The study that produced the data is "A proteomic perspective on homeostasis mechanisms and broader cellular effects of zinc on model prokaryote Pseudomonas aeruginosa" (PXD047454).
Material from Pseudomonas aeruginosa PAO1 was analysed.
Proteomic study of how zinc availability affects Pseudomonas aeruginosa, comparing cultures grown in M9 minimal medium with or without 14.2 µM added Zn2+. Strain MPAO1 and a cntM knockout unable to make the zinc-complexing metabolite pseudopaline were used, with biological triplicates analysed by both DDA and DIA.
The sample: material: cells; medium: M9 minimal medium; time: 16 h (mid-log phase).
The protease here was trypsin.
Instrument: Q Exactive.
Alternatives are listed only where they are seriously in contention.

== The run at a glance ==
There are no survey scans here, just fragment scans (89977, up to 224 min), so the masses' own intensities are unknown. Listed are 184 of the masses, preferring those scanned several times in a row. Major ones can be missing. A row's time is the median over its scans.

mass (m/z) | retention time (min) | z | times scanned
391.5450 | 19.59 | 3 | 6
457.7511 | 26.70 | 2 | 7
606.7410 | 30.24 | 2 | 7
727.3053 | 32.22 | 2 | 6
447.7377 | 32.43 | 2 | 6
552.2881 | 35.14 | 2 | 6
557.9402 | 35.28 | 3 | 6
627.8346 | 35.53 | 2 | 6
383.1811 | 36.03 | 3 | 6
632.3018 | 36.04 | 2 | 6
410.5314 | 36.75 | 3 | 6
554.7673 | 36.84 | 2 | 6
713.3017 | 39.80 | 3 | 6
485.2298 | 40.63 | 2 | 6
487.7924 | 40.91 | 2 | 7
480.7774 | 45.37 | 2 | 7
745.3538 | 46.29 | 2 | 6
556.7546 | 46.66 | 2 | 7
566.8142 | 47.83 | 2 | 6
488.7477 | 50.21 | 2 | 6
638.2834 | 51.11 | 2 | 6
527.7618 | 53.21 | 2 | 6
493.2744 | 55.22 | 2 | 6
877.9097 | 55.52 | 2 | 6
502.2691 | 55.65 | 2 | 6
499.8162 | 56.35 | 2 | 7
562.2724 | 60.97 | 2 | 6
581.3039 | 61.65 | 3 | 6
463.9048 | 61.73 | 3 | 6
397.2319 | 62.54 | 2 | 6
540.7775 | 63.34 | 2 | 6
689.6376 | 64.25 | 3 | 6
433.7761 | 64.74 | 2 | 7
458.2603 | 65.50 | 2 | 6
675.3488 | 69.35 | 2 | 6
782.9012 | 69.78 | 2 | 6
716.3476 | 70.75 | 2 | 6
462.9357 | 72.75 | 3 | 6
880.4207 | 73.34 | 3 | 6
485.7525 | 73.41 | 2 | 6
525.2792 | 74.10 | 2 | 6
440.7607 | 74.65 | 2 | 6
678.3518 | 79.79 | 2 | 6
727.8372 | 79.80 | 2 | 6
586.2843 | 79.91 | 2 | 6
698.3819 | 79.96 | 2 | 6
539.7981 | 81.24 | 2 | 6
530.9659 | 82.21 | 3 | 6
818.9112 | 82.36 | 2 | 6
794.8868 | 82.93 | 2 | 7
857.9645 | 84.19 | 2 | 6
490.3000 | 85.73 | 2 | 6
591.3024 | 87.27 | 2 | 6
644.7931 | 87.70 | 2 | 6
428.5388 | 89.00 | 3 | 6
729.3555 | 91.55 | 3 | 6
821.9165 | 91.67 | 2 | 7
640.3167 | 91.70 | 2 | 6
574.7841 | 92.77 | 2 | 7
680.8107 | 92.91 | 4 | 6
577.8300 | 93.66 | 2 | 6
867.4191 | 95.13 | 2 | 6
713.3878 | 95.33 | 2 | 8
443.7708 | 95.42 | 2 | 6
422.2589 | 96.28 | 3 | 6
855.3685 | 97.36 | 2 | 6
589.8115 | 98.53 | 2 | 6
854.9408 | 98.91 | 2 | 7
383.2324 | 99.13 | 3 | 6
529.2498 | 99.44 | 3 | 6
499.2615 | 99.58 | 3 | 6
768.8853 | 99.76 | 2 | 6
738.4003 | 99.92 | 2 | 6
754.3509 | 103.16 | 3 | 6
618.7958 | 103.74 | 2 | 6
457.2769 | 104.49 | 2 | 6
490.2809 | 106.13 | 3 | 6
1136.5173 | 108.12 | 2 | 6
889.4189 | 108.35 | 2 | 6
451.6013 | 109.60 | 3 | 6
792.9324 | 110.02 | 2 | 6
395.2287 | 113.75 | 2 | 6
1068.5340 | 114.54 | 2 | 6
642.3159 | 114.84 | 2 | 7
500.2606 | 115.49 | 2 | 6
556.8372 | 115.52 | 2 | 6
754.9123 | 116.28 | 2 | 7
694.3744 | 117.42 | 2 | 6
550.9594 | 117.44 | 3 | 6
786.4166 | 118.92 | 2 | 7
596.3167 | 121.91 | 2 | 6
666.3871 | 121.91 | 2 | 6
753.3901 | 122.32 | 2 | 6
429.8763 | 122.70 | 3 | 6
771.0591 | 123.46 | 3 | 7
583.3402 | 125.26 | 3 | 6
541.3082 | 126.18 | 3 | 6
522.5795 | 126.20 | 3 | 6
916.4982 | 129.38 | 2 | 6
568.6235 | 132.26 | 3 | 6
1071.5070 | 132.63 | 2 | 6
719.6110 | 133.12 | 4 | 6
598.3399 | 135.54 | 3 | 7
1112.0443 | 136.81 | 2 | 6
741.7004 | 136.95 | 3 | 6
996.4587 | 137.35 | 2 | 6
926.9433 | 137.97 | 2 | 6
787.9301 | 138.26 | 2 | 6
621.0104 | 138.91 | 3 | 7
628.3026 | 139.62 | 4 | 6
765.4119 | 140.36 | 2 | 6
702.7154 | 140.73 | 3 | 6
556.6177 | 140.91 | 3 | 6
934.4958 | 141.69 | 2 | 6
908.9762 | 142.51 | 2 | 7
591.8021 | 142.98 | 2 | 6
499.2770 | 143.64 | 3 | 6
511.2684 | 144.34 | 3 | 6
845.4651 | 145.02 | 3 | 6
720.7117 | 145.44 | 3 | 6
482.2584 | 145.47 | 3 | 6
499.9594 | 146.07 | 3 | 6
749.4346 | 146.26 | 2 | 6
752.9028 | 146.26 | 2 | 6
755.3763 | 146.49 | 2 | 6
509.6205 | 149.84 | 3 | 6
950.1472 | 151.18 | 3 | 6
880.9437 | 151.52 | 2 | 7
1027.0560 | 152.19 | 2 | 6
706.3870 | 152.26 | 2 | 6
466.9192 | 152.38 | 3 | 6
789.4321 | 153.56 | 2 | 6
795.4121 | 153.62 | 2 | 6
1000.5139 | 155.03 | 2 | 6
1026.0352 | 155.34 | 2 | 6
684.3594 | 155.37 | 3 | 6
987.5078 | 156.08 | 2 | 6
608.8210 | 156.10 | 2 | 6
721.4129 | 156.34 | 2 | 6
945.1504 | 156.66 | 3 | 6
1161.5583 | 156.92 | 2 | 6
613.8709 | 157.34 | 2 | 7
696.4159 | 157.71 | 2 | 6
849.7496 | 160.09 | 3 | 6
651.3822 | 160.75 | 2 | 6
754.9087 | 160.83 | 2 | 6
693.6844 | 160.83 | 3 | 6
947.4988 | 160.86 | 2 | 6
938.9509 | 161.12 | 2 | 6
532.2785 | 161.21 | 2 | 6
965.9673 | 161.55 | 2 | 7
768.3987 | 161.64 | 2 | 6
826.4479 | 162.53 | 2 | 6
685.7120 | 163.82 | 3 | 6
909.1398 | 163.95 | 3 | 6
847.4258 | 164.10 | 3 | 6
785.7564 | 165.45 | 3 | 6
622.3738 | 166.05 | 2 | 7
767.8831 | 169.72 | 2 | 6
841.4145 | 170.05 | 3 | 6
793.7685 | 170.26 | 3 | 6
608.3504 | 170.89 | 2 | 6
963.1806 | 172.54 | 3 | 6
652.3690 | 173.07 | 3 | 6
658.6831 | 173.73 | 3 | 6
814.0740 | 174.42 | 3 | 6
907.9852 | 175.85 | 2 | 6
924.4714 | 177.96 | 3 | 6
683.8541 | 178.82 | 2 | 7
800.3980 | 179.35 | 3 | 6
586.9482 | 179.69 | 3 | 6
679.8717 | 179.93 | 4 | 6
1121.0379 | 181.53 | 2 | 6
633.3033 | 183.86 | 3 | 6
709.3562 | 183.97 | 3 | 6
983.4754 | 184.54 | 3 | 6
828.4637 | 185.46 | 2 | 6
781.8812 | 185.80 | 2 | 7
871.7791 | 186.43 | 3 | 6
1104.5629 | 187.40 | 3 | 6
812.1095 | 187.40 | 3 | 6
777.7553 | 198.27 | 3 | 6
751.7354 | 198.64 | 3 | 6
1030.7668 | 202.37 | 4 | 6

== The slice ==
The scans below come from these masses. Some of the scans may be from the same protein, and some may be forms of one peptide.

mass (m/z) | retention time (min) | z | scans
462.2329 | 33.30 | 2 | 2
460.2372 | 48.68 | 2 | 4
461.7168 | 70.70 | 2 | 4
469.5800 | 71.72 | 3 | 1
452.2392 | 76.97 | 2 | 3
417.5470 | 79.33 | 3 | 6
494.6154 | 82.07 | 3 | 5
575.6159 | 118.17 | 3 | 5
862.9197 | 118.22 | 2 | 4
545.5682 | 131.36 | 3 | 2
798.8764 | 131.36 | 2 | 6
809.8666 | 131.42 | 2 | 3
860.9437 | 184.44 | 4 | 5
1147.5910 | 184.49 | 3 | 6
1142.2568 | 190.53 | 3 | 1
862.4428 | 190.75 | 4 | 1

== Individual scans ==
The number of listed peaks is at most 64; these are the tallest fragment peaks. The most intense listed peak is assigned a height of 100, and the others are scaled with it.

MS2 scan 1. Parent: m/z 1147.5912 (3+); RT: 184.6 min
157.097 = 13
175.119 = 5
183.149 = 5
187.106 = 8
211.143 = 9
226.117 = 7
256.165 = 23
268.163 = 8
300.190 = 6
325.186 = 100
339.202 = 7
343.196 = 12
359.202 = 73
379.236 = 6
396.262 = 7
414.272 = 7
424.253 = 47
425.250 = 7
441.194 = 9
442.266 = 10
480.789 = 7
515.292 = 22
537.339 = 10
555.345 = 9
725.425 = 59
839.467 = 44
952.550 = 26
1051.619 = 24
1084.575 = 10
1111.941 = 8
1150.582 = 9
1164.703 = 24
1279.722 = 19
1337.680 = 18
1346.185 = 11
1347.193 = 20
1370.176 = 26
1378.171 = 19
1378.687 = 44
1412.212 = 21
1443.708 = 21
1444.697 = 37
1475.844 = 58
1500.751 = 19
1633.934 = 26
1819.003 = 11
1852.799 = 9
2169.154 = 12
Best candidate: GVVSVIMPVEDM(ox)PHDANGTPVDIVLNPLGVPSR (about even); alternatively GVVSVIM(ox)PVEDMPHDANGTPVDIVLNPLGVPSR (about even)
The site of the modification is ambiguous.
Protein: DNA-directed RNA polymerase subunit beta (rpoB, Q51561)
Annotated peaks (top candidate): y1 = 175.119, y3 = 359.202, y5 = 515.292, y7 = 725.425, y8 = 839.467, y9 = 952.550, y10 = 1051.619, y11 = 1164.703, y12 = 1279.722, y14 = 1475.844, y16 = 1633.934, y18 = 1819.003, y21 2+ = 1084.575, y26 2+ = 1378.171, y27 2+ = 1443.708, b2 = 157.097, b3 = 256.165, b4 = 343.196, b5 = 442.266, b6 = 555.345, y26-CH4SO 2+ = 1346.185, b4-H2O = 325.186, b5-H2O = 424.253, b6-H2O = 537.339, a5 = 414.272, internal PL-CO = 183.149, internal VS = 187.106, internal PL = 211.143, internal PLG = 268.163, internal SVI = 300.190, internal PVED = 441.194

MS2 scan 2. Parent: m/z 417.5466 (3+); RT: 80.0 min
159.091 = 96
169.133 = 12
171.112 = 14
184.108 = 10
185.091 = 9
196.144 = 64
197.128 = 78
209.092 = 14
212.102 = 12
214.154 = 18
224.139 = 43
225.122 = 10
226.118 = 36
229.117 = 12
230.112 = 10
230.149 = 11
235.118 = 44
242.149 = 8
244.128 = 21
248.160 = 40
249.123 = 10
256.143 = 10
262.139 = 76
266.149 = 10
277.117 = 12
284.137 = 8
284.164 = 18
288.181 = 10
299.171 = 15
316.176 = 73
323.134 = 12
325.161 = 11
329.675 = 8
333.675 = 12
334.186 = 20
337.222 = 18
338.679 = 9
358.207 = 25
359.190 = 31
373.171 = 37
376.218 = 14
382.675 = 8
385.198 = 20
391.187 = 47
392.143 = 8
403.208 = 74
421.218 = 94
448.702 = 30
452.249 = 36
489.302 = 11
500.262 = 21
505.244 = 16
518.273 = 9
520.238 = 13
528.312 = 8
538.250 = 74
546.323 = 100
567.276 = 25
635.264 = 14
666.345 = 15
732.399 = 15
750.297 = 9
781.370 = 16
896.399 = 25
Best candidate: QLLDDKFEDK (almost certain)
Protein: DNA-directed RNA polymerase subunit beta (rpoB, Q51561)
Annotated peaks: y2 = 262.139, y4 = 538.250, y5 = 666.345, y5 2+ = 333.675, y6 = 781.370, y7 = 896.399, y7 2+ = 448.702, y8 2+ = 505.244, b2 = 242.149, y2-H2O = 244.128, y3-H2O = 373.171, y4-H2O = 520.238, y5-NH3 2+ = 325.161, y6-NH3 2+ = 382.675, b2-H2O = 224.139, b2-NH3 = 225.122, b3-H2O = 337.222, b4-H2O = 452.249, b5-H2O = 567.276, a2 = 214.154, internal FED = 392.143
Another precursor seems to contribute: HPVSPWGLQTK, charge 3, m/z 417.23; its peaks: b2 = 235.118, y2 = 248.160, b3 = 334.186, y3 = 376.218, b4 = 421.218, y4 = 489.302, b5 = 518.273, y5 = 546.323, y6 = 732.399

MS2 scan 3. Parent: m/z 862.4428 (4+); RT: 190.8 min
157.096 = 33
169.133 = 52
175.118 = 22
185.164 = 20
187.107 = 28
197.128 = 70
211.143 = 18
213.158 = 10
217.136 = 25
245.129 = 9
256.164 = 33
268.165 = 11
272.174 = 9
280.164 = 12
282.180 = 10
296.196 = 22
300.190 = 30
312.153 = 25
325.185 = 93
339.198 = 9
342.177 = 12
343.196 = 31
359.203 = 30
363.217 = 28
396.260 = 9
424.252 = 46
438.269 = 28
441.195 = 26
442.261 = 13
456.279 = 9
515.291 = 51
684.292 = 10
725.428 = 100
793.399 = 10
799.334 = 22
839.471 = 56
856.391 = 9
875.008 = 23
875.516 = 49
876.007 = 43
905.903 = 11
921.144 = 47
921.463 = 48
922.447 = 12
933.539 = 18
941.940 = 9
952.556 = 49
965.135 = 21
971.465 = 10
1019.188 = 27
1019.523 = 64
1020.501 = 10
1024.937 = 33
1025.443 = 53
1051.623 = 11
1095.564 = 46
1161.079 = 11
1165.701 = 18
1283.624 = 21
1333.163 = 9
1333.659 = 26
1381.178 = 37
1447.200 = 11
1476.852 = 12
Best candidate: GVVSVIMPVEDMPHDANGTPVDIVLNPLGVPSR and a sodium ion in place of a proton (+21.982 Da), position not fixed by the fragments (about even)
Protein: DNA-directed RNA polymerase subunit beta (rpoB, Q51561), if the peptide is right
Annotated peaks: y1 = 175.118, y3 = 359.203, y5 = 515.291, y7 = 725.428, y7 2+ = 363.217, y8 = 839.471, y9 = 952.556, y10 = 1051.623, y21 2+ = 1095.564, y22 2+ = 1161.079, y26 2+ = 1381.178, b2 = 157.096, b3 = 256.164, b4 = 343.196, b5 = 442.261, y3-NH3 = 342.177, b4-H2O = 325.185, b5-H2O = 424.252, internal PV-CO = 169.133, internal VI-CO = 185.164, internal VS = 187.107, internal PV = 197.128, internal PL = 211.143, internal VI = 213.158, internal IM-CO = 217.136, internal IM = 245.129, internal PLG = 268.165, internal SVI-H2O = 282.180, internal SVI = 300.190, internal PVD = 312.153, internal LNPL = 438.269, internal PVED = 441.195

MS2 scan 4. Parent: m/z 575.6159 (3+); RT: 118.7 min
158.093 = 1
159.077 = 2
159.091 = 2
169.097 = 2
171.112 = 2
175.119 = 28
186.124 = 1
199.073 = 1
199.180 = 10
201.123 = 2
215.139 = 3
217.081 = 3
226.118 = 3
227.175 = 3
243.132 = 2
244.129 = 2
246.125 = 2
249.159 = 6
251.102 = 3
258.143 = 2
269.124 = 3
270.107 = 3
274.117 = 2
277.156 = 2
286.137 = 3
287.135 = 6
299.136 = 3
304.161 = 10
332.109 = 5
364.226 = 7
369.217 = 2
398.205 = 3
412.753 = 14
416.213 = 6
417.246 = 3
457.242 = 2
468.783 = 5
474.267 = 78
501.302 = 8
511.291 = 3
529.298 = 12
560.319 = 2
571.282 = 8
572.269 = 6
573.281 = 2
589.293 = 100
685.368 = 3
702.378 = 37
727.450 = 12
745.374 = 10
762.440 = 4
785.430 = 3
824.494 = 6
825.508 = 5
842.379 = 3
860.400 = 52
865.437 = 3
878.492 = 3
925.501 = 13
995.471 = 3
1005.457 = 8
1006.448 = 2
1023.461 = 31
Best candidate: KGTEITDDYLDGLER (almost certain)
Protein: DNA-directed RNA polymerase subunit beta (rpoB, Q51561)
Annotated peaks: y1 = 175.119, y2 = 304.161, y3 = 417.246, y4 = 474.267, y5 = 589.293, y6 = 702.378, y7 = 865.437, b2 = 186.124, b4 = 416.213, b5 = 529.298, b7 = 745.374, b8 = 860.400, b9 = 1023.461, y1-NH3 = 158.093, y2-NH3 = 287.135, y4-NH3 = 457.242, y5-H2O = 571.282, y5-NH3 = 572.269, b2-NH3 = 169.097, b4-H2O = 398.205, b5-H2O = 511.291, b9-H2O = 1005.457, a5 = 501.302, a9 = 995.471, internal GT = 159.077, internal GL = 171.112, internal TD-H2O = 199.073, internal IT = 215.139, internal TD = 217.081, internal EI = 243.132, internal YL-CO = 249.159, internal YL = 277.156, internal LDG = 286.137, internal TDD = 332.109

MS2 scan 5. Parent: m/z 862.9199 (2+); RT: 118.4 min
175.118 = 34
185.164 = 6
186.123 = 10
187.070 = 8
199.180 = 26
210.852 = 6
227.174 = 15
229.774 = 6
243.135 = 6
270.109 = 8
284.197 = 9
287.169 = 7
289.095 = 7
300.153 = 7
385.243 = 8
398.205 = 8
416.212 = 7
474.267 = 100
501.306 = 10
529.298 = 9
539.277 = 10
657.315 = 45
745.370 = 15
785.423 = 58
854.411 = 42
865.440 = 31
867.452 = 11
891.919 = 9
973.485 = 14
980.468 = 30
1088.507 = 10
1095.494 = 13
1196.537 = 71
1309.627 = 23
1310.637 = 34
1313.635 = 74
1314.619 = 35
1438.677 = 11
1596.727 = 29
The same neutral mass as scan 4, at another charge and at about the same time. The peaks in common include that scan's b2, b4, b5, b7, y1, y4 and y7.
Best candidate: KGTEITDDYLDGLER (almost certain)
Protein: DNA-directed RNA polymerase subunit beta (rpoB, Q51561)
Annotated peaks: y1 = 175.118, y4 = 474.267, y7 = 865.440, y8 = 980.468, y9 = 1095.494, y10 = 1196.537, y11 = 1309.627, y12 = 1438.677, y14 = 1596.727, b2 = 186.123, b3 = 287.169, b4 = 416.212, b5 = 529.298, b7 = 745.370, b4-H2O = 398.205, a5 = 501.306, prec-NH3 2+ = 854.411, internal EI = 243.135, internal GLE = 300.153, y11 isotope = 1310.637

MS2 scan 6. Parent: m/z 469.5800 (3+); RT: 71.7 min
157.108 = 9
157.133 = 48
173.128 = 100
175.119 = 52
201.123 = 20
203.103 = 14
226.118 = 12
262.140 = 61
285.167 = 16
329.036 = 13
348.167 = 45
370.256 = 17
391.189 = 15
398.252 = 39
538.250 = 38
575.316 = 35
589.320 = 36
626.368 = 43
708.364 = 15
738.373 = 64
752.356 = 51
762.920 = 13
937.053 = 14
Relative to scan 2, this peptide measures about 156.10 Da heavier. Shared peaks include scan 2's y2 and y4. Moved by the same mass: that scan's b2 to 398.252 (b3 here).
Best candidate: RQLLDDKFEDK (almost certain)
Protein: DNA-directed RNA polymerase subunit beta (rpoB, Q51561)
Annotated peaks: y2 = 262.140, y4 = 538.250, b2 = 285.167, b3 = 398.252, b5 = 626.368, a3 = 370.256

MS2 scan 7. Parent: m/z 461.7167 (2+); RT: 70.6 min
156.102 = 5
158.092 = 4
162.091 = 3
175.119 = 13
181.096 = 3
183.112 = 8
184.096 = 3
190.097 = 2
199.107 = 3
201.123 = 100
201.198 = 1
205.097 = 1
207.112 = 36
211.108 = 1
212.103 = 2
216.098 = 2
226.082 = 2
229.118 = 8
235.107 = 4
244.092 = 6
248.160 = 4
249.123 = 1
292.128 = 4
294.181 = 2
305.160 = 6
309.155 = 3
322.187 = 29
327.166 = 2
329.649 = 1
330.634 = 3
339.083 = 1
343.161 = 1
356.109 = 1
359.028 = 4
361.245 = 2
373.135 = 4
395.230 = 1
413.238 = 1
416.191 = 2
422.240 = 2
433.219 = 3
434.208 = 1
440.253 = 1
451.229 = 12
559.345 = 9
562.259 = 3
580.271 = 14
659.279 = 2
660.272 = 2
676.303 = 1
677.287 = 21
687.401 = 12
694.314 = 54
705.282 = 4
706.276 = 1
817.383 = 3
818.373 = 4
Best candidate: DLNEEFR (almost certain)
Protein: DNA-directed RNA polymerase subunit beta (rpoB, Q51561)
Annotated peaks: y1 = 175.119, y2 = 322.187, y3 = 451.229, y4 = 580.271, y5 = 694.314, b2 = 229.118, b3 = 343.161, y1-NH3 = 158.092, y2-NH3 = 305.160, y3-H2O = 433.219, y4-H2O = 562.259, y5-H2O = 676.303, y5-NH3 = 677.287, b2-H2O = 211.108, a2 = 201.123, internal NE-CO = 216.098, internal NE-H2O = 226.082, internal NE = 244.092, internal NEE = 373.135
Another precursor seems to contribute: SFGAPTITK, charge 2, m/z 461.26; its peaks: b2 = 235.107, y2 = 248.160, b3 = 292.128, y3 = 361.245, y5 = 559.345, y7 = 687.401

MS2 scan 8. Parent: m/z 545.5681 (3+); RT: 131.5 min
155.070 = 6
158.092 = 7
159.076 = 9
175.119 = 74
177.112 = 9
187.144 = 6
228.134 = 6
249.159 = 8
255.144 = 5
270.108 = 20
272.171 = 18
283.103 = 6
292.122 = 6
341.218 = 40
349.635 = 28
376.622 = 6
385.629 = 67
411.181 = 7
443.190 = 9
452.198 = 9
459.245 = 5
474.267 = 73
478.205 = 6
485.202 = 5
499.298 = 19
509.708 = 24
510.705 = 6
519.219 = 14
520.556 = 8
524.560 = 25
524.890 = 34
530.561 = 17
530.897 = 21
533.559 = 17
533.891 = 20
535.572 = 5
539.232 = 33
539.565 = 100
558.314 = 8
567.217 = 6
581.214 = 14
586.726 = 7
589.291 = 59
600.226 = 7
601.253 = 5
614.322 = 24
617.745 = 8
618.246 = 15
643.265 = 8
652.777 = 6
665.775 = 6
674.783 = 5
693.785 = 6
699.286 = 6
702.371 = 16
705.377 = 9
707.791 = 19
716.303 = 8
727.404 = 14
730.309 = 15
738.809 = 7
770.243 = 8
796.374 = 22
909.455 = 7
Relative to scan 4, the neutral mass is about 90.14 Da lighter. Recurring here: scan 4's y1, y4, y5 and y6. Shifted by that mass: that scan's b8 to 770.243 (b7 here).
Best candidate: GTEITDDYLDGLER, carrying a calcium ion in place of two protons (+37.947 Da) at an undetermined site (highly likely)
Protein: DNA-directed RNA polymerase subunit beta (rpoB, Q51561)
Annotated peaks: y1 = 175.119, y4 = 474.267, y5 = 589.291, y6 = 702.371, y8 2+ = 509.708, y9 2+ = 567.217, y10 2+ = 617.745, y12 2+ = 738.809, b2 = 159.076, b7 = 770.243, y1-NH3 = 158.092, y11-NH3 2+ = 665.775, y12-NH3 2+ = 730.309, b3-H2O = 270.108, prec-H2O 3+ = 539.565

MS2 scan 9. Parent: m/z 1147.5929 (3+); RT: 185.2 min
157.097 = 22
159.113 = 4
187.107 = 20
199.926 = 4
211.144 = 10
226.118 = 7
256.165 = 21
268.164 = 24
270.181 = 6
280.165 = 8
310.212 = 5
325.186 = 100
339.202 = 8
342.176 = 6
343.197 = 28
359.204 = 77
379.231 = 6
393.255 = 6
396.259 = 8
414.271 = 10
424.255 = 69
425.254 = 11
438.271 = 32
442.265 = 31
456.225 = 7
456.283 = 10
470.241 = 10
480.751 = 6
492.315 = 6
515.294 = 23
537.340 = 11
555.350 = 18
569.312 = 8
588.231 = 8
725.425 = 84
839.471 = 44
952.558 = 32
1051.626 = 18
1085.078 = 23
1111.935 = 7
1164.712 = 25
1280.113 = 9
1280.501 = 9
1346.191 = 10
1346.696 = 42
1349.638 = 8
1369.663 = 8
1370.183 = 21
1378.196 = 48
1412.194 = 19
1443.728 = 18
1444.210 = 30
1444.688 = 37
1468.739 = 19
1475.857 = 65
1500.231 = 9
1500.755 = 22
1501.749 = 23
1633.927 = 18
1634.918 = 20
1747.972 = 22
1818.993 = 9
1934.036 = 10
Best candidate: GVVSVIMPVEDM(ox)PHDANGTPVDIVLNPLGVPSR (highly likely); alternatively GVVSVIM(ox)PVEDMPHDANGTPVDIVLNPLGVPSR (less likely)
The site of the modification is ambiguous.
Protein: DNA-directed RNA polymerase subunit beta (rpoB, Q51561)
Annotated peaks (top candidate): y3 = 359.204, y5 = 515.294, y7 = 725.425, y8 = 839.471, y9 = 952.558, y10 = 1051.626, y11 = 1164.712, y14 = 1475.857, y16 = 1633.927, y17 = 1747.972, y18 = 1818.993, y19 = 1934.036, y24 2+ = 1280.113, y26 2+ = 1378.196, b2 = 157.097, b3 = 256.165, b4 = 343.197, b5 = 442.265, b6 = 555.350, y3-NH3 = 342.176, y26-CH4SO 2+ = 1346.191, y26-NH3 2+ = 1369.663, b4-H2O = 325.186, b5-H2O = 424.255, b6-H2O = 537.340, b14-CH4SO = 1443.728, a5 = 414.271, internal VS-CO = 159.113, internal VS = 187.107, internal PL = 211.144, internal PLG = 268.164, internal LGV = 270.181, internal LNPL = 438.271, internal PVEDM(ox) = 588.231, y16 isotope = 1634.918

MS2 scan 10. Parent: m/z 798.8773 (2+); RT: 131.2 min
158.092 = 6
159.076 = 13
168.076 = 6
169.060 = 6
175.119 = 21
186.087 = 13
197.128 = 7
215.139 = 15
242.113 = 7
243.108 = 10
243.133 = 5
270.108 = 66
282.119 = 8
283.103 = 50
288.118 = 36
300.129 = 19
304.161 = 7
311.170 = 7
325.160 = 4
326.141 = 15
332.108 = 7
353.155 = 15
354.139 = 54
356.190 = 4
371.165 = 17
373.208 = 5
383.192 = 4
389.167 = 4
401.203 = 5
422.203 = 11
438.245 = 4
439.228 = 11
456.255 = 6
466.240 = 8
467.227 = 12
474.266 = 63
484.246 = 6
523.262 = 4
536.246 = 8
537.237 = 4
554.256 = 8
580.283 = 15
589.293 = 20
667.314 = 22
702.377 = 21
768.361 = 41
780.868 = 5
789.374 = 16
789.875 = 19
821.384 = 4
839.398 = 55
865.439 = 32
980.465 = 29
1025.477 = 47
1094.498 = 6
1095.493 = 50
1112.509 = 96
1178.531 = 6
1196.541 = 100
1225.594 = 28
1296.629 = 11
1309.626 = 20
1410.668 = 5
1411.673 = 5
Against scan 8, this peptide measures about 37.94 Da lighter. Recurring here: that scan's b2, y1, y4, y5 and y6.
Best candidate: GTEITDDYLDGLER (highly likely)
Protein: DNA-directed RNA polymerase subunit beta (rpoB, Q51561)
Annotated peaks: y1 = 175.119, y2 = 304.161, y4 = 474.266, y5 = 589.293, y6 = 702.377, y7 = 865.439, y8 = 980.465, y9 = 1095.493, y10 = 1196.541, y11 = 1309.626, b2 = 159.076, b3 = 288.118, b4 = 401.203, y1-NH3 = 158.092, y4-H2O = 456.255, y10-H2O = 1178.531, b3-H2O = 270.108, b4-H2O = 383.192, a4 = 373.208, internal IT-H2O = 197.128, internal IT = 215.139, internal EI = 243.133, internal TDD = 332.108
Another precursor seems to contribute: QGNALSWATSGGSGFR, charge 2, m/z 798.38; its peaks: b2 = 186.087, b3 = 300.129, b4 = 371.165, y4 = 466.240, y5 = 523.262, y6 = 580.283, y7 = 667.314, y8 = 768.361, y9 = 839.398, y10 = 1025.477, y11 = 1112.509, y12 = 1225.594, y13 = 1296.629, y14 = 1410.668

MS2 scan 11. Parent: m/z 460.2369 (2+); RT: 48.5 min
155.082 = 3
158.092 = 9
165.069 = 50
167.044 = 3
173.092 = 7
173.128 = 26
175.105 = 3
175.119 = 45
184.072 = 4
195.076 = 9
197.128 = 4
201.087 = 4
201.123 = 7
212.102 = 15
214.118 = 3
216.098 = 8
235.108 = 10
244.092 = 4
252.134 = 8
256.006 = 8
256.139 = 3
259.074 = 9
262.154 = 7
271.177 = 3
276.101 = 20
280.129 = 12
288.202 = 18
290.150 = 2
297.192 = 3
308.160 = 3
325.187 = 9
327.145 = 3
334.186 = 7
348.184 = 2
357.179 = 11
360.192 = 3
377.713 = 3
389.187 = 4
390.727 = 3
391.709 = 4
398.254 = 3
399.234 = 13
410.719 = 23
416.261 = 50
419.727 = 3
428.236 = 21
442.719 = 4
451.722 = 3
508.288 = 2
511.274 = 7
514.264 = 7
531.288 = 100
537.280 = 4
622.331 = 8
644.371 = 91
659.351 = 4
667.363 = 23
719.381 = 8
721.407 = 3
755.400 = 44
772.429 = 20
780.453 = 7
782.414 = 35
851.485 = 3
Best candidate: M(ox)QLDQIR (almost certain)
Protein: DNA-directed RNA polymerase subunit beta (rpoB, Q51561)
Annotated peaks: y1 = 175.119, y2 = 288.202, y3 = 416.261, y4 = 531.288, y5 = 644.371, y6 = 772.429, b2 = 276.101, b3 = 389.187, y1-NH3 = 158.092, y2-NH3 = 271.177, y3-H2O = 398.254, y3-NH3 = 399.234, y4-NH3 = 514.264, y6-NH3 = 755.400, y6-H2O 2+ = 377.713, b2-CH4SO = 212.102, b2-NH3 = 259.074, b3-CH4SO = 325.187, prec-CH4SO 2+ = 428.236, prec-NH3 2+ = 451.722, internal DQ-CO = 216.098, internal DQ = 244.092, internal QLD = 357.179

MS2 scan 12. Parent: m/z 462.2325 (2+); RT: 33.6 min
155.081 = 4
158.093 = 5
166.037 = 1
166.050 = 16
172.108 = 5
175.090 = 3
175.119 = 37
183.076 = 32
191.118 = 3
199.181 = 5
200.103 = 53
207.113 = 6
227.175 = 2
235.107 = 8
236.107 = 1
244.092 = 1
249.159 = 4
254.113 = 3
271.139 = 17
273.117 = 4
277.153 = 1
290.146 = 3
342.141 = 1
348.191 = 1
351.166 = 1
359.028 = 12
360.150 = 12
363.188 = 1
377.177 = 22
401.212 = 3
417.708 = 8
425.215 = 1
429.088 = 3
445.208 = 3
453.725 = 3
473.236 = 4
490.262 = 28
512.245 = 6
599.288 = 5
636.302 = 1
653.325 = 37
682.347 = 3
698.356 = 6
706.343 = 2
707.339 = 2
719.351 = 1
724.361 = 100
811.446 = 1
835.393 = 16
Best candidate: AQAYISDR (almost certain)
Protein: DNA-directed RNA polymerase subunit beta (rpoB, Q51561)
Annotated peaks: y1 = 175.119, y2 = 290.146, y3 = 377.177, y4 = 490.262, y5 = 653.325, y6 = 724.361, b2 = 200.103, b3 = 271.139, y1-NH3 = 158.093, y2-NH3 = 273.117, y3-NH3 = 360.150, y4-NH3 = 473.236, y5-NH3 = 636.302, y6-NH3 = 707.339, y7-NH3 = 835.393, y7-H2O 2+ = 417.708, b2-NH3 = 183.076, b3-NH3 = 254.113, a2 = 172.108, internal AY-CO = 207.113, internal AY = 235.107, internal YI-CO = 249.159, internal YI = 277.153, internal AYI = 348.191

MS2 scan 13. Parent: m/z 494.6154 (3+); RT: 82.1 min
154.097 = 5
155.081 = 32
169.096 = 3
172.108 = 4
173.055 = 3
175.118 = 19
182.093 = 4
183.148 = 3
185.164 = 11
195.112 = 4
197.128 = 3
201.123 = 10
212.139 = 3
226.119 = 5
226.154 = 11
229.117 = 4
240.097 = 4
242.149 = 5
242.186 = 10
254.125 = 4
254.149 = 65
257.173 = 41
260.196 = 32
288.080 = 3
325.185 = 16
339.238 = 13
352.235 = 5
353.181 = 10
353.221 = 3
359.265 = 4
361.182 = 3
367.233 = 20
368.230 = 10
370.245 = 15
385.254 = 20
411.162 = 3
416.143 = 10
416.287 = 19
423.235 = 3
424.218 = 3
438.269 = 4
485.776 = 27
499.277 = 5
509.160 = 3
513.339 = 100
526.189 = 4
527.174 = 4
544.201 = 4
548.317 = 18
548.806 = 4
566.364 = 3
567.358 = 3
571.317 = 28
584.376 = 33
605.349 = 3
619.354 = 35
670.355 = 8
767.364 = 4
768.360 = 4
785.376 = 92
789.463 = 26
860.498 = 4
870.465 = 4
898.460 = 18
Best candidate: KLQQGDDLAPGVLK (almost certain)
Protein: DNA-directed RNA polymerase subunit beta (rpoB, Q51561)
Annotated peaks: y2 = 260.196, y3 = 359.265, y4 = 416.287, y5 = 513.339, y5 2+ = 257.173, y6 = 584.376, b2 = 242.186, b3 = 370.245, b6 = 670.355, b7 = 785.376, b8 = 898.460, b3-H2O = 352.235, b3-NH3 = 353.221, b7-H2O = 767.364, a8 = 870.465, internal PG = 155.081, internal AP = 169.096, internal GD = 173.055, internal DL-CO = 201.123, internal APG = 226.119, internal DL = 229.117, internal LQ = 242.149, internal PGV = 254.149, internal GDD = 288.080, internal APGV = 325.185, internal PGVL = 367.233, internal QGDD = 416.143

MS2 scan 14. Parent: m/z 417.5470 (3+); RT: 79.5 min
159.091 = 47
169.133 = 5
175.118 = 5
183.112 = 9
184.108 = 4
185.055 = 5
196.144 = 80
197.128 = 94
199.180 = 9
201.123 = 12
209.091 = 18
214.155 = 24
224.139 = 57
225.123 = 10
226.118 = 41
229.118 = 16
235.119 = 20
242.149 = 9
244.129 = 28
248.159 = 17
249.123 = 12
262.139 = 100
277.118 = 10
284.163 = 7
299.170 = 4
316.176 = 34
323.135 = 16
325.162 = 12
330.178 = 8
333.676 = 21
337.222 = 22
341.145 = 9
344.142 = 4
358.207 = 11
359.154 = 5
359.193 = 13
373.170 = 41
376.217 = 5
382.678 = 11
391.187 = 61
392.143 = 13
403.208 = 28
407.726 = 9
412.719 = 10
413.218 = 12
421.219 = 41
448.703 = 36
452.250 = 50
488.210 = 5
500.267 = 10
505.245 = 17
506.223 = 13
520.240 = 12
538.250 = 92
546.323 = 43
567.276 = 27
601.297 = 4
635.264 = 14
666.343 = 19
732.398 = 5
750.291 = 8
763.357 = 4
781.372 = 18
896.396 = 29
The same precursor as scan 2. Shared peaks include scan 2's y2, y4, y5, y5 2+, y6, y7, y7 2+ and y8 2+.
Best candidate: QLLDDKFEDK (almost certain)
Protein: DNA-directed RNA polymerase subunit beta (rpoB, Q51561)
Annotated peaks: y2 = 262.139, y4 = 538.250, y5 = 666.343, y5 2+ = 333.676, y6 = 781.372, y7 = 896.396, y7 2+ = 448.703, y8 2+ = 505.245, b2 = 242.149, y2-H2O = 244.129, y3-H2O = 373.170, y4-H2O = 520.240, y5-NH3 2+ = 325.162, y6-H2O = 763.357, y6-NH3 2+ = 382.678, b2-H2O = 224.139, b2-NH3 = 225.123, b3-H2O = 337.222, b4-H2O = 452.250, b5-H2O = 567.276, a2 = 214.155, internal LD-CO = 201.123, internal LD = 229.118, internal FE-CO = 249.123, internal FE = 277.118, internal LDD = 344.142, internal DDK = 359.154, internal FED = 392.143, internal DDKF = 506.223
Another precursor seems to contribute: HPVSPWGLQTK, charge 3, m/z 417.23; its peaks: b2 = 235.119, y2 = 248.159, y3 = 376.217, b4 = 421.219, y5 = 546.323, y6 = 732.398

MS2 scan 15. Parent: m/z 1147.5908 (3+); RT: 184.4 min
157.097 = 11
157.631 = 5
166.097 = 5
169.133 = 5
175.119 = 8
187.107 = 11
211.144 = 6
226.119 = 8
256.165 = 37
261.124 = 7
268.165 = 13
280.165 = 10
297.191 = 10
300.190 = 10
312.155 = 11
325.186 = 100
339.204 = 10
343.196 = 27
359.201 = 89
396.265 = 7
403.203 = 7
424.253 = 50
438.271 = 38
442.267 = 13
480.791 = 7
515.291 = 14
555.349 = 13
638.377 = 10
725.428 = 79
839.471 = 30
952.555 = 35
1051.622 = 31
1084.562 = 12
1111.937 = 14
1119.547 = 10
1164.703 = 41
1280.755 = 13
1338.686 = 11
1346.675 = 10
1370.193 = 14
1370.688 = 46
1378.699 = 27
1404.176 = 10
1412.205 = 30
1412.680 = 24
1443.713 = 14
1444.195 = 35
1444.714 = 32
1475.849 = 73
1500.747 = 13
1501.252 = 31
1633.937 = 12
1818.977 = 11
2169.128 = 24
The same precursor as scan 9. A modification may sit on another residue here, which would move the fragments between the two sites. Recurring here: that scan's y7, y8, y9, y10, y11, y14, y16 and y18.
Best candidate: GVVSVIM(ox)PVEDMPHDANGTPVDIVLNPLGVPSR (highly likely); alternatively GVVSVIMPVEDM(ox)PHDANGTPVDIVLNPLGVPSR (less likely)
The site of the modification is ambiguous.
Protein: DNA-directed RNA polymerase subunit beta (rpoB, Q51561)
Annotated peaks (top candidate): y1 = 175.119, y3 = 359.201, y5 = 515.291, y7 = 725.428, y8 = 839.471, y9 = 952.555, y10 = 1051.622, y11 = 1164.703, y14 = 1475.849, y16 = 1633.937, y18 = 1818.977, y21 2+ = 1084.562, y26 2+ = 1370.193, y27 2+ = 1443.713, b2 = 157.097, b3 = 256.165, b4 = 343.196, b5 = 442.267, b6 = 555.349, b13 = 1370.688, b4-H2O = 325.186, b5-H2O = 424.253, internal VS = 187.107, internal PL = 211.144, internal IM(ox) = 261.124, internal PLG = 268.165, internal SVI = 300.190, internal PVD = 312.155, internal LNPL = 438.271

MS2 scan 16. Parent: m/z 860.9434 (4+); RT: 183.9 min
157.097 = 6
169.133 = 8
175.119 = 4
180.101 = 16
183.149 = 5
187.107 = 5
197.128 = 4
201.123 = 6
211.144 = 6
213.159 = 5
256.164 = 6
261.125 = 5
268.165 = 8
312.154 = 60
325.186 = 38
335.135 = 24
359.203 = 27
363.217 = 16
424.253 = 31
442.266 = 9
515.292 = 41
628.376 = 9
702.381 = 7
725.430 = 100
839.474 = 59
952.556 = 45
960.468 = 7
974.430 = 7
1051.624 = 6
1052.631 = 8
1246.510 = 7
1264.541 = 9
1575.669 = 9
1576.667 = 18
Same neutral mass as scan 15, at another charge and at about the same time. Recurring here: scan 15's b5, y1, y3, y5, y7, y8, y9 and y10.
Best candidate: GVVSVIM(ox)PVEDMPHDANGTPVDIVLNPLGVPSR (more likely than not); alternatively GVVSVIMPVEDM(ox)PHDANGTPVDIVLNPLGVPSR (less likely)
The site of the modification is ambiguous.
Protein: DNA-directed RNA polymerase subunit beta (rpoB, Q51561)
Annotated peaks (top candidate): y1 = 175.119, y3 = 359.203, y5 = 515.292, y6 = 628.376, y7 = 725.430, y7 2+ = 363.217, y8 = 839.474, y9 = 952.556, y10 = 1051.624, b2 = 157.097, b3 = 256.164, b5 = 442.266, b7 = 702.381, b4-H2O = 325.186, b5-H2O = 424.253, internal PV-CO = 169.133, internal PL-CO = 183.149, internal VS = 187.107, internal PV = 197.128, internal PL = 211.144, internal VI = 213.159, internal IM(ox) = 261.125, internal PLG = 268.165, internal PVD = 312.154, y10 isotope = 1052.631

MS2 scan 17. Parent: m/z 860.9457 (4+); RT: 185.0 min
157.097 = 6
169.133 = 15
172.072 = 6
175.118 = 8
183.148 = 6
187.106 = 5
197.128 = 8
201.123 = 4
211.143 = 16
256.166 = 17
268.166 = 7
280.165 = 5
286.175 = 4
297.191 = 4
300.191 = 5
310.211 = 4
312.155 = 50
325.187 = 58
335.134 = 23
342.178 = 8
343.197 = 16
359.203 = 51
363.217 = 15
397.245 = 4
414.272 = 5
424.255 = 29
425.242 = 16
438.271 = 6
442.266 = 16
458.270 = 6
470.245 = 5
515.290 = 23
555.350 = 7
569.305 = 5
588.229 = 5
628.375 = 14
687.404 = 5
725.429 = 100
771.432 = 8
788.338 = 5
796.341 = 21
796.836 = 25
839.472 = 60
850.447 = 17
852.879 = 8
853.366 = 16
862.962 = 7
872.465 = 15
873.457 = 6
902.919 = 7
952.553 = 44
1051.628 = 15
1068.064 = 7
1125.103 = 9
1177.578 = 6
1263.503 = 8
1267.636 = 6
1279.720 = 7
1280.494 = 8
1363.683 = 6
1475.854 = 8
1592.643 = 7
The same neutral mass as scan 15, in a different charge state. A modification may sit on another residue here, which would move the fragments between the two sites. Shared peaks include that scan's y1, y3, y5, y7, y8, y9, y10 and y14.
Best candidate: GVVSVIMPVEDM(ox)PHDANGTPVDIVLNPLGVPSR (about even); alternatively GVVSVIM(ox)PVEDMPHDANGTPVDIVLNPLGVPSR (about even)
The site of the modification is ambiguous.
Protein: DNA-directed RNA polymerase subunit beta (rpoB, Q51561)
Annotated peaks (top candidate): y1 = 175.118, y3 = 359.203, y4 = 458.270, y5 = 515.290, y6 = 628.375, y7 = 725.429, y7 2+ = 363.217, y8 = 839.472, y9 = 952.553, y10 = 1051.628, y12 = 1279.720, y14 = 1475.854, b2 = 157.097, b3 = 256.166, b4 = 343.197, b5 = 442.266, b6 = 555.350, y3-NH3 = 342.178, b4-H2O = 325.187, b5-H2O = 424.255, a5 = 414.272, internal PV-CO = 169.133, internal NG = 172.072, internal PL-CO = 183.148, internal VS = 187.106, internal PV = 197.128, internal PL = 211.143, internal PLG = 268.166, internal VVS = 286.175, internal SVI = 300.191, internal PVD = 312.155, internal LNPL = 438.271, internal PVEDM(ox) = 588.229

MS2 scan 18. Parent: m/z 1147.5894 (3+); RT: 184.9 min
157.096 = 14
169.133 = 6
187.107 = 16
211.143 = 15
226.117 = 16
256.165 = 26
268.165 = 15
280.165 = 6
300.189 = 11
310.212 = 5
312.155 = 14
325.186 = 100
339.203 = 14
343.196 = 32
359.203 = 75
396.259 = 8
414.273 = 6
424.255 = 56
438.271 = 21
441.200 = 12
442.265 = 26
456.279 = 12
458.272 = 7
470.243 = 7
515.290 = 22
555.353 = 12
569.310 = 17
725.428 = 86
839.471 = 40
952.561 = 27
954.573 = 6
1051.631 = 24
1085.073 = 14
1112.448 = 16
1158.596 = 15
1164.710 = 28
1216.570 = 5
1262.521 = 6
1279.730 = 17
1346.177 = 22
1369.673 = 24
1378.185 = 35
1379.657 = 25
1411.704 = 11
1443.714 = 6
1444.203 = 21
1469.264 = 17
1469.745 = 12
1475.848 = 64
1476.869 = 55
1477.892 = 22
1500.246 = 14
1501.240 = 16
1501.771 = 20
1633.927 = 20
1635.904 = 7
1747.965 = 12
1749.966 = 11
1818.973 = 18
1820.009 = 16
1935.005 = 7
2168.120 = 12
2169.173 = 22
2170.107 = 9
The same precursor as scan 15. A modification may sit on another residue here, which would move the fragments between the two sites. Shared peaks include scan 15's y7, y8, y9, y10, y11, y14, y16 and y27 2+.
Best candidate: GVVSVIMPVEDM(ox)PHDANGTPVDIVLNPLGVPSR (highly likely)
Protein: DNA-directed RNA polymerase subunit beta (rpoB, Q51561)
Annotated peaks: y3 = 359.203, y4 = 458.272, y5 = 515.290, y7 = 725.428, y8 = 839.471, y9 = 952.561, y10 = 1051.631, y11 = 1164.710, y12 = 1279.730, y14 = 1475.848, y16 = 1633.927, y17 = 1747.965, y21 = 2168.120, y26 2+ = 1378.185, y27 2+ = 1443.714, y28 2+ = 1500.246, b2 = 157.096, b3 = 256.165, b4 = 343.196, b5 = 442.265, b6 = 555.353, y26-NH3 2+ = 1369.673, y27-CH4SO 2+ = 1411.704, b4-H2O = 325.186, b5-H2O = 424.255, a5 = 414.273, internal VS = 187.107, internal PL = 211.143, internal PLG = 268.165, internal SVI = 300.189, internal PVD = 312.155, internal LNPL = 438.271, internal PVED = 441.200, y27 2+ isotope = 1444.203

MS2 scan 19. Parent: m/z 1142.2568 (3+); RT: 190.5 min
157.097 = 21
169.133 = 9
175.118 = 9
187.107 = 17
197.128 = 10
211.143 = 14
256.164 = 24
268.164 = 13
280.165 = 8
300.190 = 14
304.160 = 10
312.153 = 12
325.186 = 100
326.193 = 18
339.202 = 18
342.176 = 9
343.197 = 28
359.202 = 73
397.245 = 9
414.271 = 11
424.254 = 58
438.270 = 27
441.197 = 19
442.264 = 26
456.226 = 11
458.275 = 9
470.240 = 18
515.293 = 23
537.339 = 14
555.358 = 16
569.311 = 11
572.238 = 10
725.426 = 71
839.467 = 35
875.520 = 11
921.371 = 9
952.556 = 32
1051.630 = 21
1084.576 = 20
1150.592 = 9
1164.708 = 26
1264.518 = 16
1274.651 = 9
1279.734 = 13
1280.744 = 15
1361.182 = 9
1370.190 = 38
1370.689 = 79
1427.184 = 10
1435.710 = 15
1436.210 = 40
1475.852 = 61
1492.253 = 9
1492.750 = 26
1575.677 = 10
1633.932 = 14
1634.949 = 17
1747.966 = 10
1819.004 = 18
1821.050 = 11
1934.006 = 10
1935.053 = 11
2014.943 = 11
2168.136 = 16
Against scan 18, the neutral mass is about 16.00 Da lighter. Shared peaks include that scan's y9, y10, y11, y12, y14, y16, y17 and y21. Shifted by that mass, divided by the ion's charge: that scan's y26 2+ to 1370.190, y27 2+ to 1435.710, y28 2+ to 1492.253.
Best candidate: GVVSVIMPVEDMPHDANGTPVDIVLNPLGVPSR (almost certain)
Protein: DNA-directed RNA polymerase subunit beta (rpoB, Q51561)
Annotated peaks: y1 = 175.118, y3 = 359.202, y4 = 458.275, y5 = 515.293, y7 = 725.426, y8 = 839.467, y9 = 952.556, y10 = 1051.630, y11 = 1164.708, y12 = 1279.734, y14 = 1475.852, y16 = 1633.932, y17 = 1747.966, y18 = 1819.004, y21 = 2168.136, y21 2+ = 1084.576, y26 2+ = 1370.190, y27 2+ = 1435.710, y28 2+ = 1492.253, b2 = 157.097, b3 = 256.164, b4 = 343.197, b5 = 442.264, y3-NH3 = 342.176, y26-H2O 2+ = 1361.182, y27-NH3 2+ = 1427.184, b4-H2O = 325.186, b5-H2O = 424.254, b6-H2O = 537.339, a5 = 414.271, internal PV-CO = 169.133, internal VS = 187.107, internal PV = 197.128, internal PL = 211.143, internal PLG = 268.164, internal SVI = 300.190, internal PVD = 312.153, internal LNPL = 438.270, internal PVED = 441.197, internal PVEDM = 572.238, y12 isotope = 1280.744, y26 2+ isotope = 1370.689, y27 2+ isotope = 1436.210, y28 2+ isotope = 1492.750, y16 isotope = 1634.949

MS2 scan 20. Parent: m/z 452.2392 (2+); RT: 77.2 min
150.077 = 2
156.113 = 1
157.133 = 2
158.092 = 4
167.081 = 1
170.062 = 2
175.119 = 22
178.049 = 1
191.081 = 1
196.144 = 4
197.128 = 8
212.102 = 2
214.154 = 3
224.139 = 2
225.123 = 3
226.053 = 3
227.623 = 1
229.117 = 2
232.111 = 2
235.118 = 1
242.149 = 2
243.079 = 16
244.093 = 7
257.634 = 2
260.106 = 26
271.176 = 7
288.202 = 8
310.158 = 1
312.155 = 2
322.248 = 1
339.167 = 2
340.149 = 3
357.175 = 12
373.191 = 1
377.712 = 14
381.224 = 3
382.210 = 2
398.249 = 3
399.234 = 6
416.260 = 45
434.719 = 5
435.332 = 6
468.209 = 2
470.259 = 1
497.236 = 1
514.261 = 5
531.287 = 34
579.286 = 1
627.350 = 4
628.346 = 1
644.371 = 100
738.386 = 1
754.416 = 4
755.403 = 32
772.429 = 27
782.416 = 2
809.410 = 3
Against scan 11, the neutral mass is about 16.00 Da lighter. Shared peaks include scan 11's y1, y2, y3, y4, y5 and y6. Shifted by that mass: scan 11's b2 to 260.106, b3 to 373.191.
Best candidate: MQLDQIR (almost certain)
Protein: DNA-directed RNA polymerase subunit beta (rpoB, Q51561)
Annotated peaks: y1 = 175.119, y2 = 288.202, y3 = 416.260, y4 = 531.287, y5 = 644.371, y6 = 772.429, b2 = 260.106, b3 = 373.191, y1-NH3 = 158.092, y2-NH3 = 271.176, y3-H2O = 398.249, y3-NH3 = 399.234, y4-NH3 = 514.261, y4-NH3 2+ = 257.634, y5-NH3 = 627.350, y6-H2O = 754.416, y6-NH3 = 755.403, y6-H2O 2+ = 377.712, b2-NH3 = 243.079, a2 = 232.111, internal QL-CO = 214.154, internal LD = 229.117, internal QL = 242.149, internal DQ = 244.093, internal QLD = 357.175, internal LDQI = 470.259

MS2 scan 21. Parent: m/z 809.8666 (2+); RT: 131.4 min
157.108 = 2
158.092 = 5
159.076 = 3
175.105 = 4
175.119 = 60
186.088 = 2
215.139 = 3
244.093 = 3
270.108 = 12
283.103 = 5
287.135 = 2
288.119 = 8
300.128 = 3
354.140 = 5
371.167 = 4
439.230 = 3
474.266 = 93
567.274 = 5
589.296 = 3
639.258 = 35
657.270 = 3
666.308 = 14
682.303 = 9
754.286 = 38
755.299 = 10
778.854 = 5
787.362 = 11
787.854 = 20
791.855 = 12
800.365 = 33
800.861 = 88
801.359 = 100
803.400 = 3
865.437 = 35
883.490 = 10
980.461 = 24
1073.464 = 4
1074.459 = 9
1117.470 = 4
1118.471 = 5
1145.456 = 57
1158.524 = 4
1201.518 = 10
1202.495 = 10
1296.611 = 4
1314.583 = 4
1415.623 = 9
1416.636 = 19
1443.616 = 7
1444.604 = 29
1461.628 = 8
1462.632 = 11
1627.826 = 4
Relative to scan 10, the neutral mass is about 21.98 Da heavier. The peaks in common include scan 10's b2, b3, y1, y4, y5, y7 and y8. Shifted by that mass: that scan's y9 to 1117.470.
Best candidate: GTEITDDYLDGLER with a sodium ion in place of a proton (+21.982 Da); the site is not settled (highly likely)
Protein: DNA-directed RNA polymerase subunit beta (rpoB, Q51561)
Annotated peaks: y1 = 175.119, y4 = 474.266, y5 = 589.296, y7 = 865.437, y8 = 980.461, y9 = 1117.470, y11 2+ = 666.308, b2 = 159.076, b3 = 288.119, b6 = 639.258, b7 = 754.286, b10 = 1145.456, b13 = 1444.604, y1-H2O = 157.108, y1-NH3 = 158.092, y2-NH3 = 287.135, y11-NH3 = 1314.583, y12-NH3 = 1443.616, b3-H2O = 270.108, prec-H2O 2+ = 800.861, internal IT = 215.139, prec-H2O 2+ isotope = 801.359, y9 isotope = 1118.471

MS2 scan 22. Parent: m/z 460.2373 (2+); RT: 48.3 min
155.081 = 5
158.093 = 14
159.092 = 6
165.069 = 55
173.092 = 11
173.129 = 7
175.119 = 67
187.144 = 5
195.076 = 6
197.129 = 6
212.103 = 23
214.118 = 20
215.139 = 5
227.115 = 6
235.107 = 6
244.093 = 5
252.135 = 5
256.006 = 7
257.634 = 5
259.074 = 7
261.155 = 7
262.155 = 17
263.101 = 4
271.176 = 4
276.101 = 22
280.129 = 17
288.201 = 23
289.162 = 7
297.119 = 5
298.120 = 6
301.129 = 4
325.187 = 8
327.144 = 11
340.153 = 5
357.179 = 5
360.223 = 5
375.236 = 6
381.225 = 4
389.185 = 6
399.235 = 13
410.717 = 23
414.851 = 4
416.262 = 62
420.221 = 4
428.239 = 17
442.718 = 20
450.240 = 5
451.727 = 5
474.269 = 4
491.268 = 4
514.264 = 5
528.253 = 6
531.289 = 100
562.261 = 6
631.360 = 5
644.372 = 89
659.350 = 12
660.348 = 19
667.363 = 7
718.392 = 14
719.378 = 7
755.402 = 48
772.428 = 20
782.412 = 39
Same precursor as scan 11 and at about the same time. Shared peaks include scan 11's b2, b3, y1, y2, y3, y4, y5 and y6.
Best candidate: M(ox)QLDQIR (almost certain)
Protein: DNA-directed RNA polymerase subunit beta (rpoB, Q51561)
Annotated peaks: y1 = 175.119, y2 = 288.201, y3 = 416.262, y4 = 531.289, y5 = 644.372, y6 = 772.428, b2 = 276.101, b3 = 389.185, y1-NH3 = 158.093, y2-NH3 = 271.176, y3-NH3 = 399.235, y4-NH3 = 514.264, y4-NH3 2+ = 257.634, y6-NH3 = 755.402, b2-CH4SO = 212.103, b2-NH3 = 259.074, b3-CH4SO = 325.187, prec-CH4SO 2+ = 428.239, prec-NH3 2+ = 451.727, internal DQ = 244.093, internal QLD = 357.179

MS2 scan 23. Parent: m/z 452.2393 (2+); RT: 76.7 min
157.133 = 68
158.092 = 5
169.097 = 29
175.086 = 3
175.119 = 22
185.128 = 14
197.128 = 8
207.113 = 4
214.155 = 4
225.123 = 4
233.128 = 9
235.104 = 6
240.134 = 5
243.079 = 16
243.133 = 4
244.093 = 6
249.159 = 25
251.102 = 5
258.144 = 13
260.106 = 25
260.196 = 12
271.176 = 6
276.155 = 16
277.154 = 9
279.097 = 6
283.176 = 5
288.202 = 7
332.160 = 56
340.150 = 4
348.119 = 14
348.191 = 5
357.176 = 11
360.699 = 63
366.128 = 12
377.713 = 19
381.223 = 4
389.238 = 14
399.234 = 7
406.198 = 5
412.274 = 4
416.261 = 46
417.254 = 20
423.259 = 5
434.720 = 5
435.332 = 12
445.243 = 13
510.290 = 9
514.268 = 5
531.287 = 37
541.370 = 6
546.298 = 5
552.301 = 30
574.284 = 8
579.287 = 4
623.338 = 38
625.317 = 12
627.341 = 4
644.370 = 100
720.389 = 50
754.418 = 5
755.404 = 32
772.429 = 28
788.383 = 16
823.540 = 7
Same precursor as scan 20. Recurring here: scan 20's b2, y1, y2, y3, y4, y5 and y6.
Best candidate: MQLDQIR (almost certain)
Protein: DNA-directed RNA polymerase subunit beta (rpoB, Q51561)
Annotated peaks: y1 = 175.119, y2 = 288.202, y3 = 416.261, y4 = 531.287, y5 = 644.370, y6 = 772.429, b2 = 260.106, y1-NH3 = 158.092, y2-NH3 = 271.176, y3-NH3 = 399.234, y5-NH3 = 627.341, y6-H2O = 754.418, y6-NH3 = 755.404, y6-H2O 2+ = 377.713, b2-NH3 = 243.079, internal QLD = 357.176
Another precursor seems to contribute: ALPAYIEK, charge 2, m/z 452.76; its peaks: b2 = 185.128, y2 = 276.155, y3 = 389.238, y4 = 552.301, y5 = 623.338, y6 = 720.389

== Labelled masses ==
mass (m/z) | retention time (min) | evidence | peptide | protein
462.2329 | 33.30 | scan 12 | AQAYISDR | rpoB
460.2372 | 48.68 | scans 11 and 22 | M(ox)QLDQIR | rpoB
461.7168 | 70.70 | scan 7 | DLNEEFR | rpoB
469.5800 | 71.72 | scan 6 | RQLLDDKFEDK | rpoB
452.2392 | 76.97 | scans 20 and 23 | MQLDQIR | rpoB
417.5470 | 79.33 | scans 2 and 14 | QLLDDKFEDK | rpoB
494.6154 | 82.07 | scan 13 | KLQQGDDLAPGVLK | rpoB
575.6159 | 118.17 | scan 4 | KGTEITDDYLDGLER | rpoB
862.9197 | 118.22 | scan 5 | KGTEITDDYLDGLER | rpoB
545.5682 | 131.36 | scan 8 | GTEITDDYLDGLER and a calcium ion in place of two protons (+37.947 Da), position not fixed by the fragments | rpoB
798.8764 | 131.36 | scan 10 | GTEITDDYLDGLER | rpoB
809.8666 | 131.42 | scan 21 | GTEITDDYLDGLER plus a sodium ion in place of a proton (+21.982 Da), site not determined | rpoB
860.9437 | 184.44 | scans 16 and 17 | GVVSVIM(ox)PVEDMPHDANGTPVDIVLNPLGVPSR (site uncertain) | rpoB
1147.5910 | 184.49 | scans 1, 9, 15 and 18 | GVVSVIMPVEDM(ox)PHDANGTPVDIVLNPLGVPSR | rpoB
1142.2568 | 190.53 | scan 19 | GVVSVIMPVEDMPHDANGTPVDIVLNPLGVPSR | rpoB
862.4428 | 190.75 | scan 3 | GVVSVIMPVEDMPHDANGTPVDIVLNPLGVPSR + a sodium ion in place of a proton (+21.982 Da) (site open) (only a guess) | rpoB, if the peptide is right

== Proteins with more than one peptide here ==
- Scans 1, 2, 4, 5, 6, 7, 8, 9, 10, 11, 12, 13, 14, 15, 16, 17, 18, 19, 20, 21, 22 and 23: 9 peptides of DNA-directed RNA polymerase subunit beta (rpoB, Q51561). These scans cover residues 956-962, 964-970, 997-1011, 1031-1049, 1052-1065 and 1091-1123 of its 1357 residues. Scan 3 may belong here too.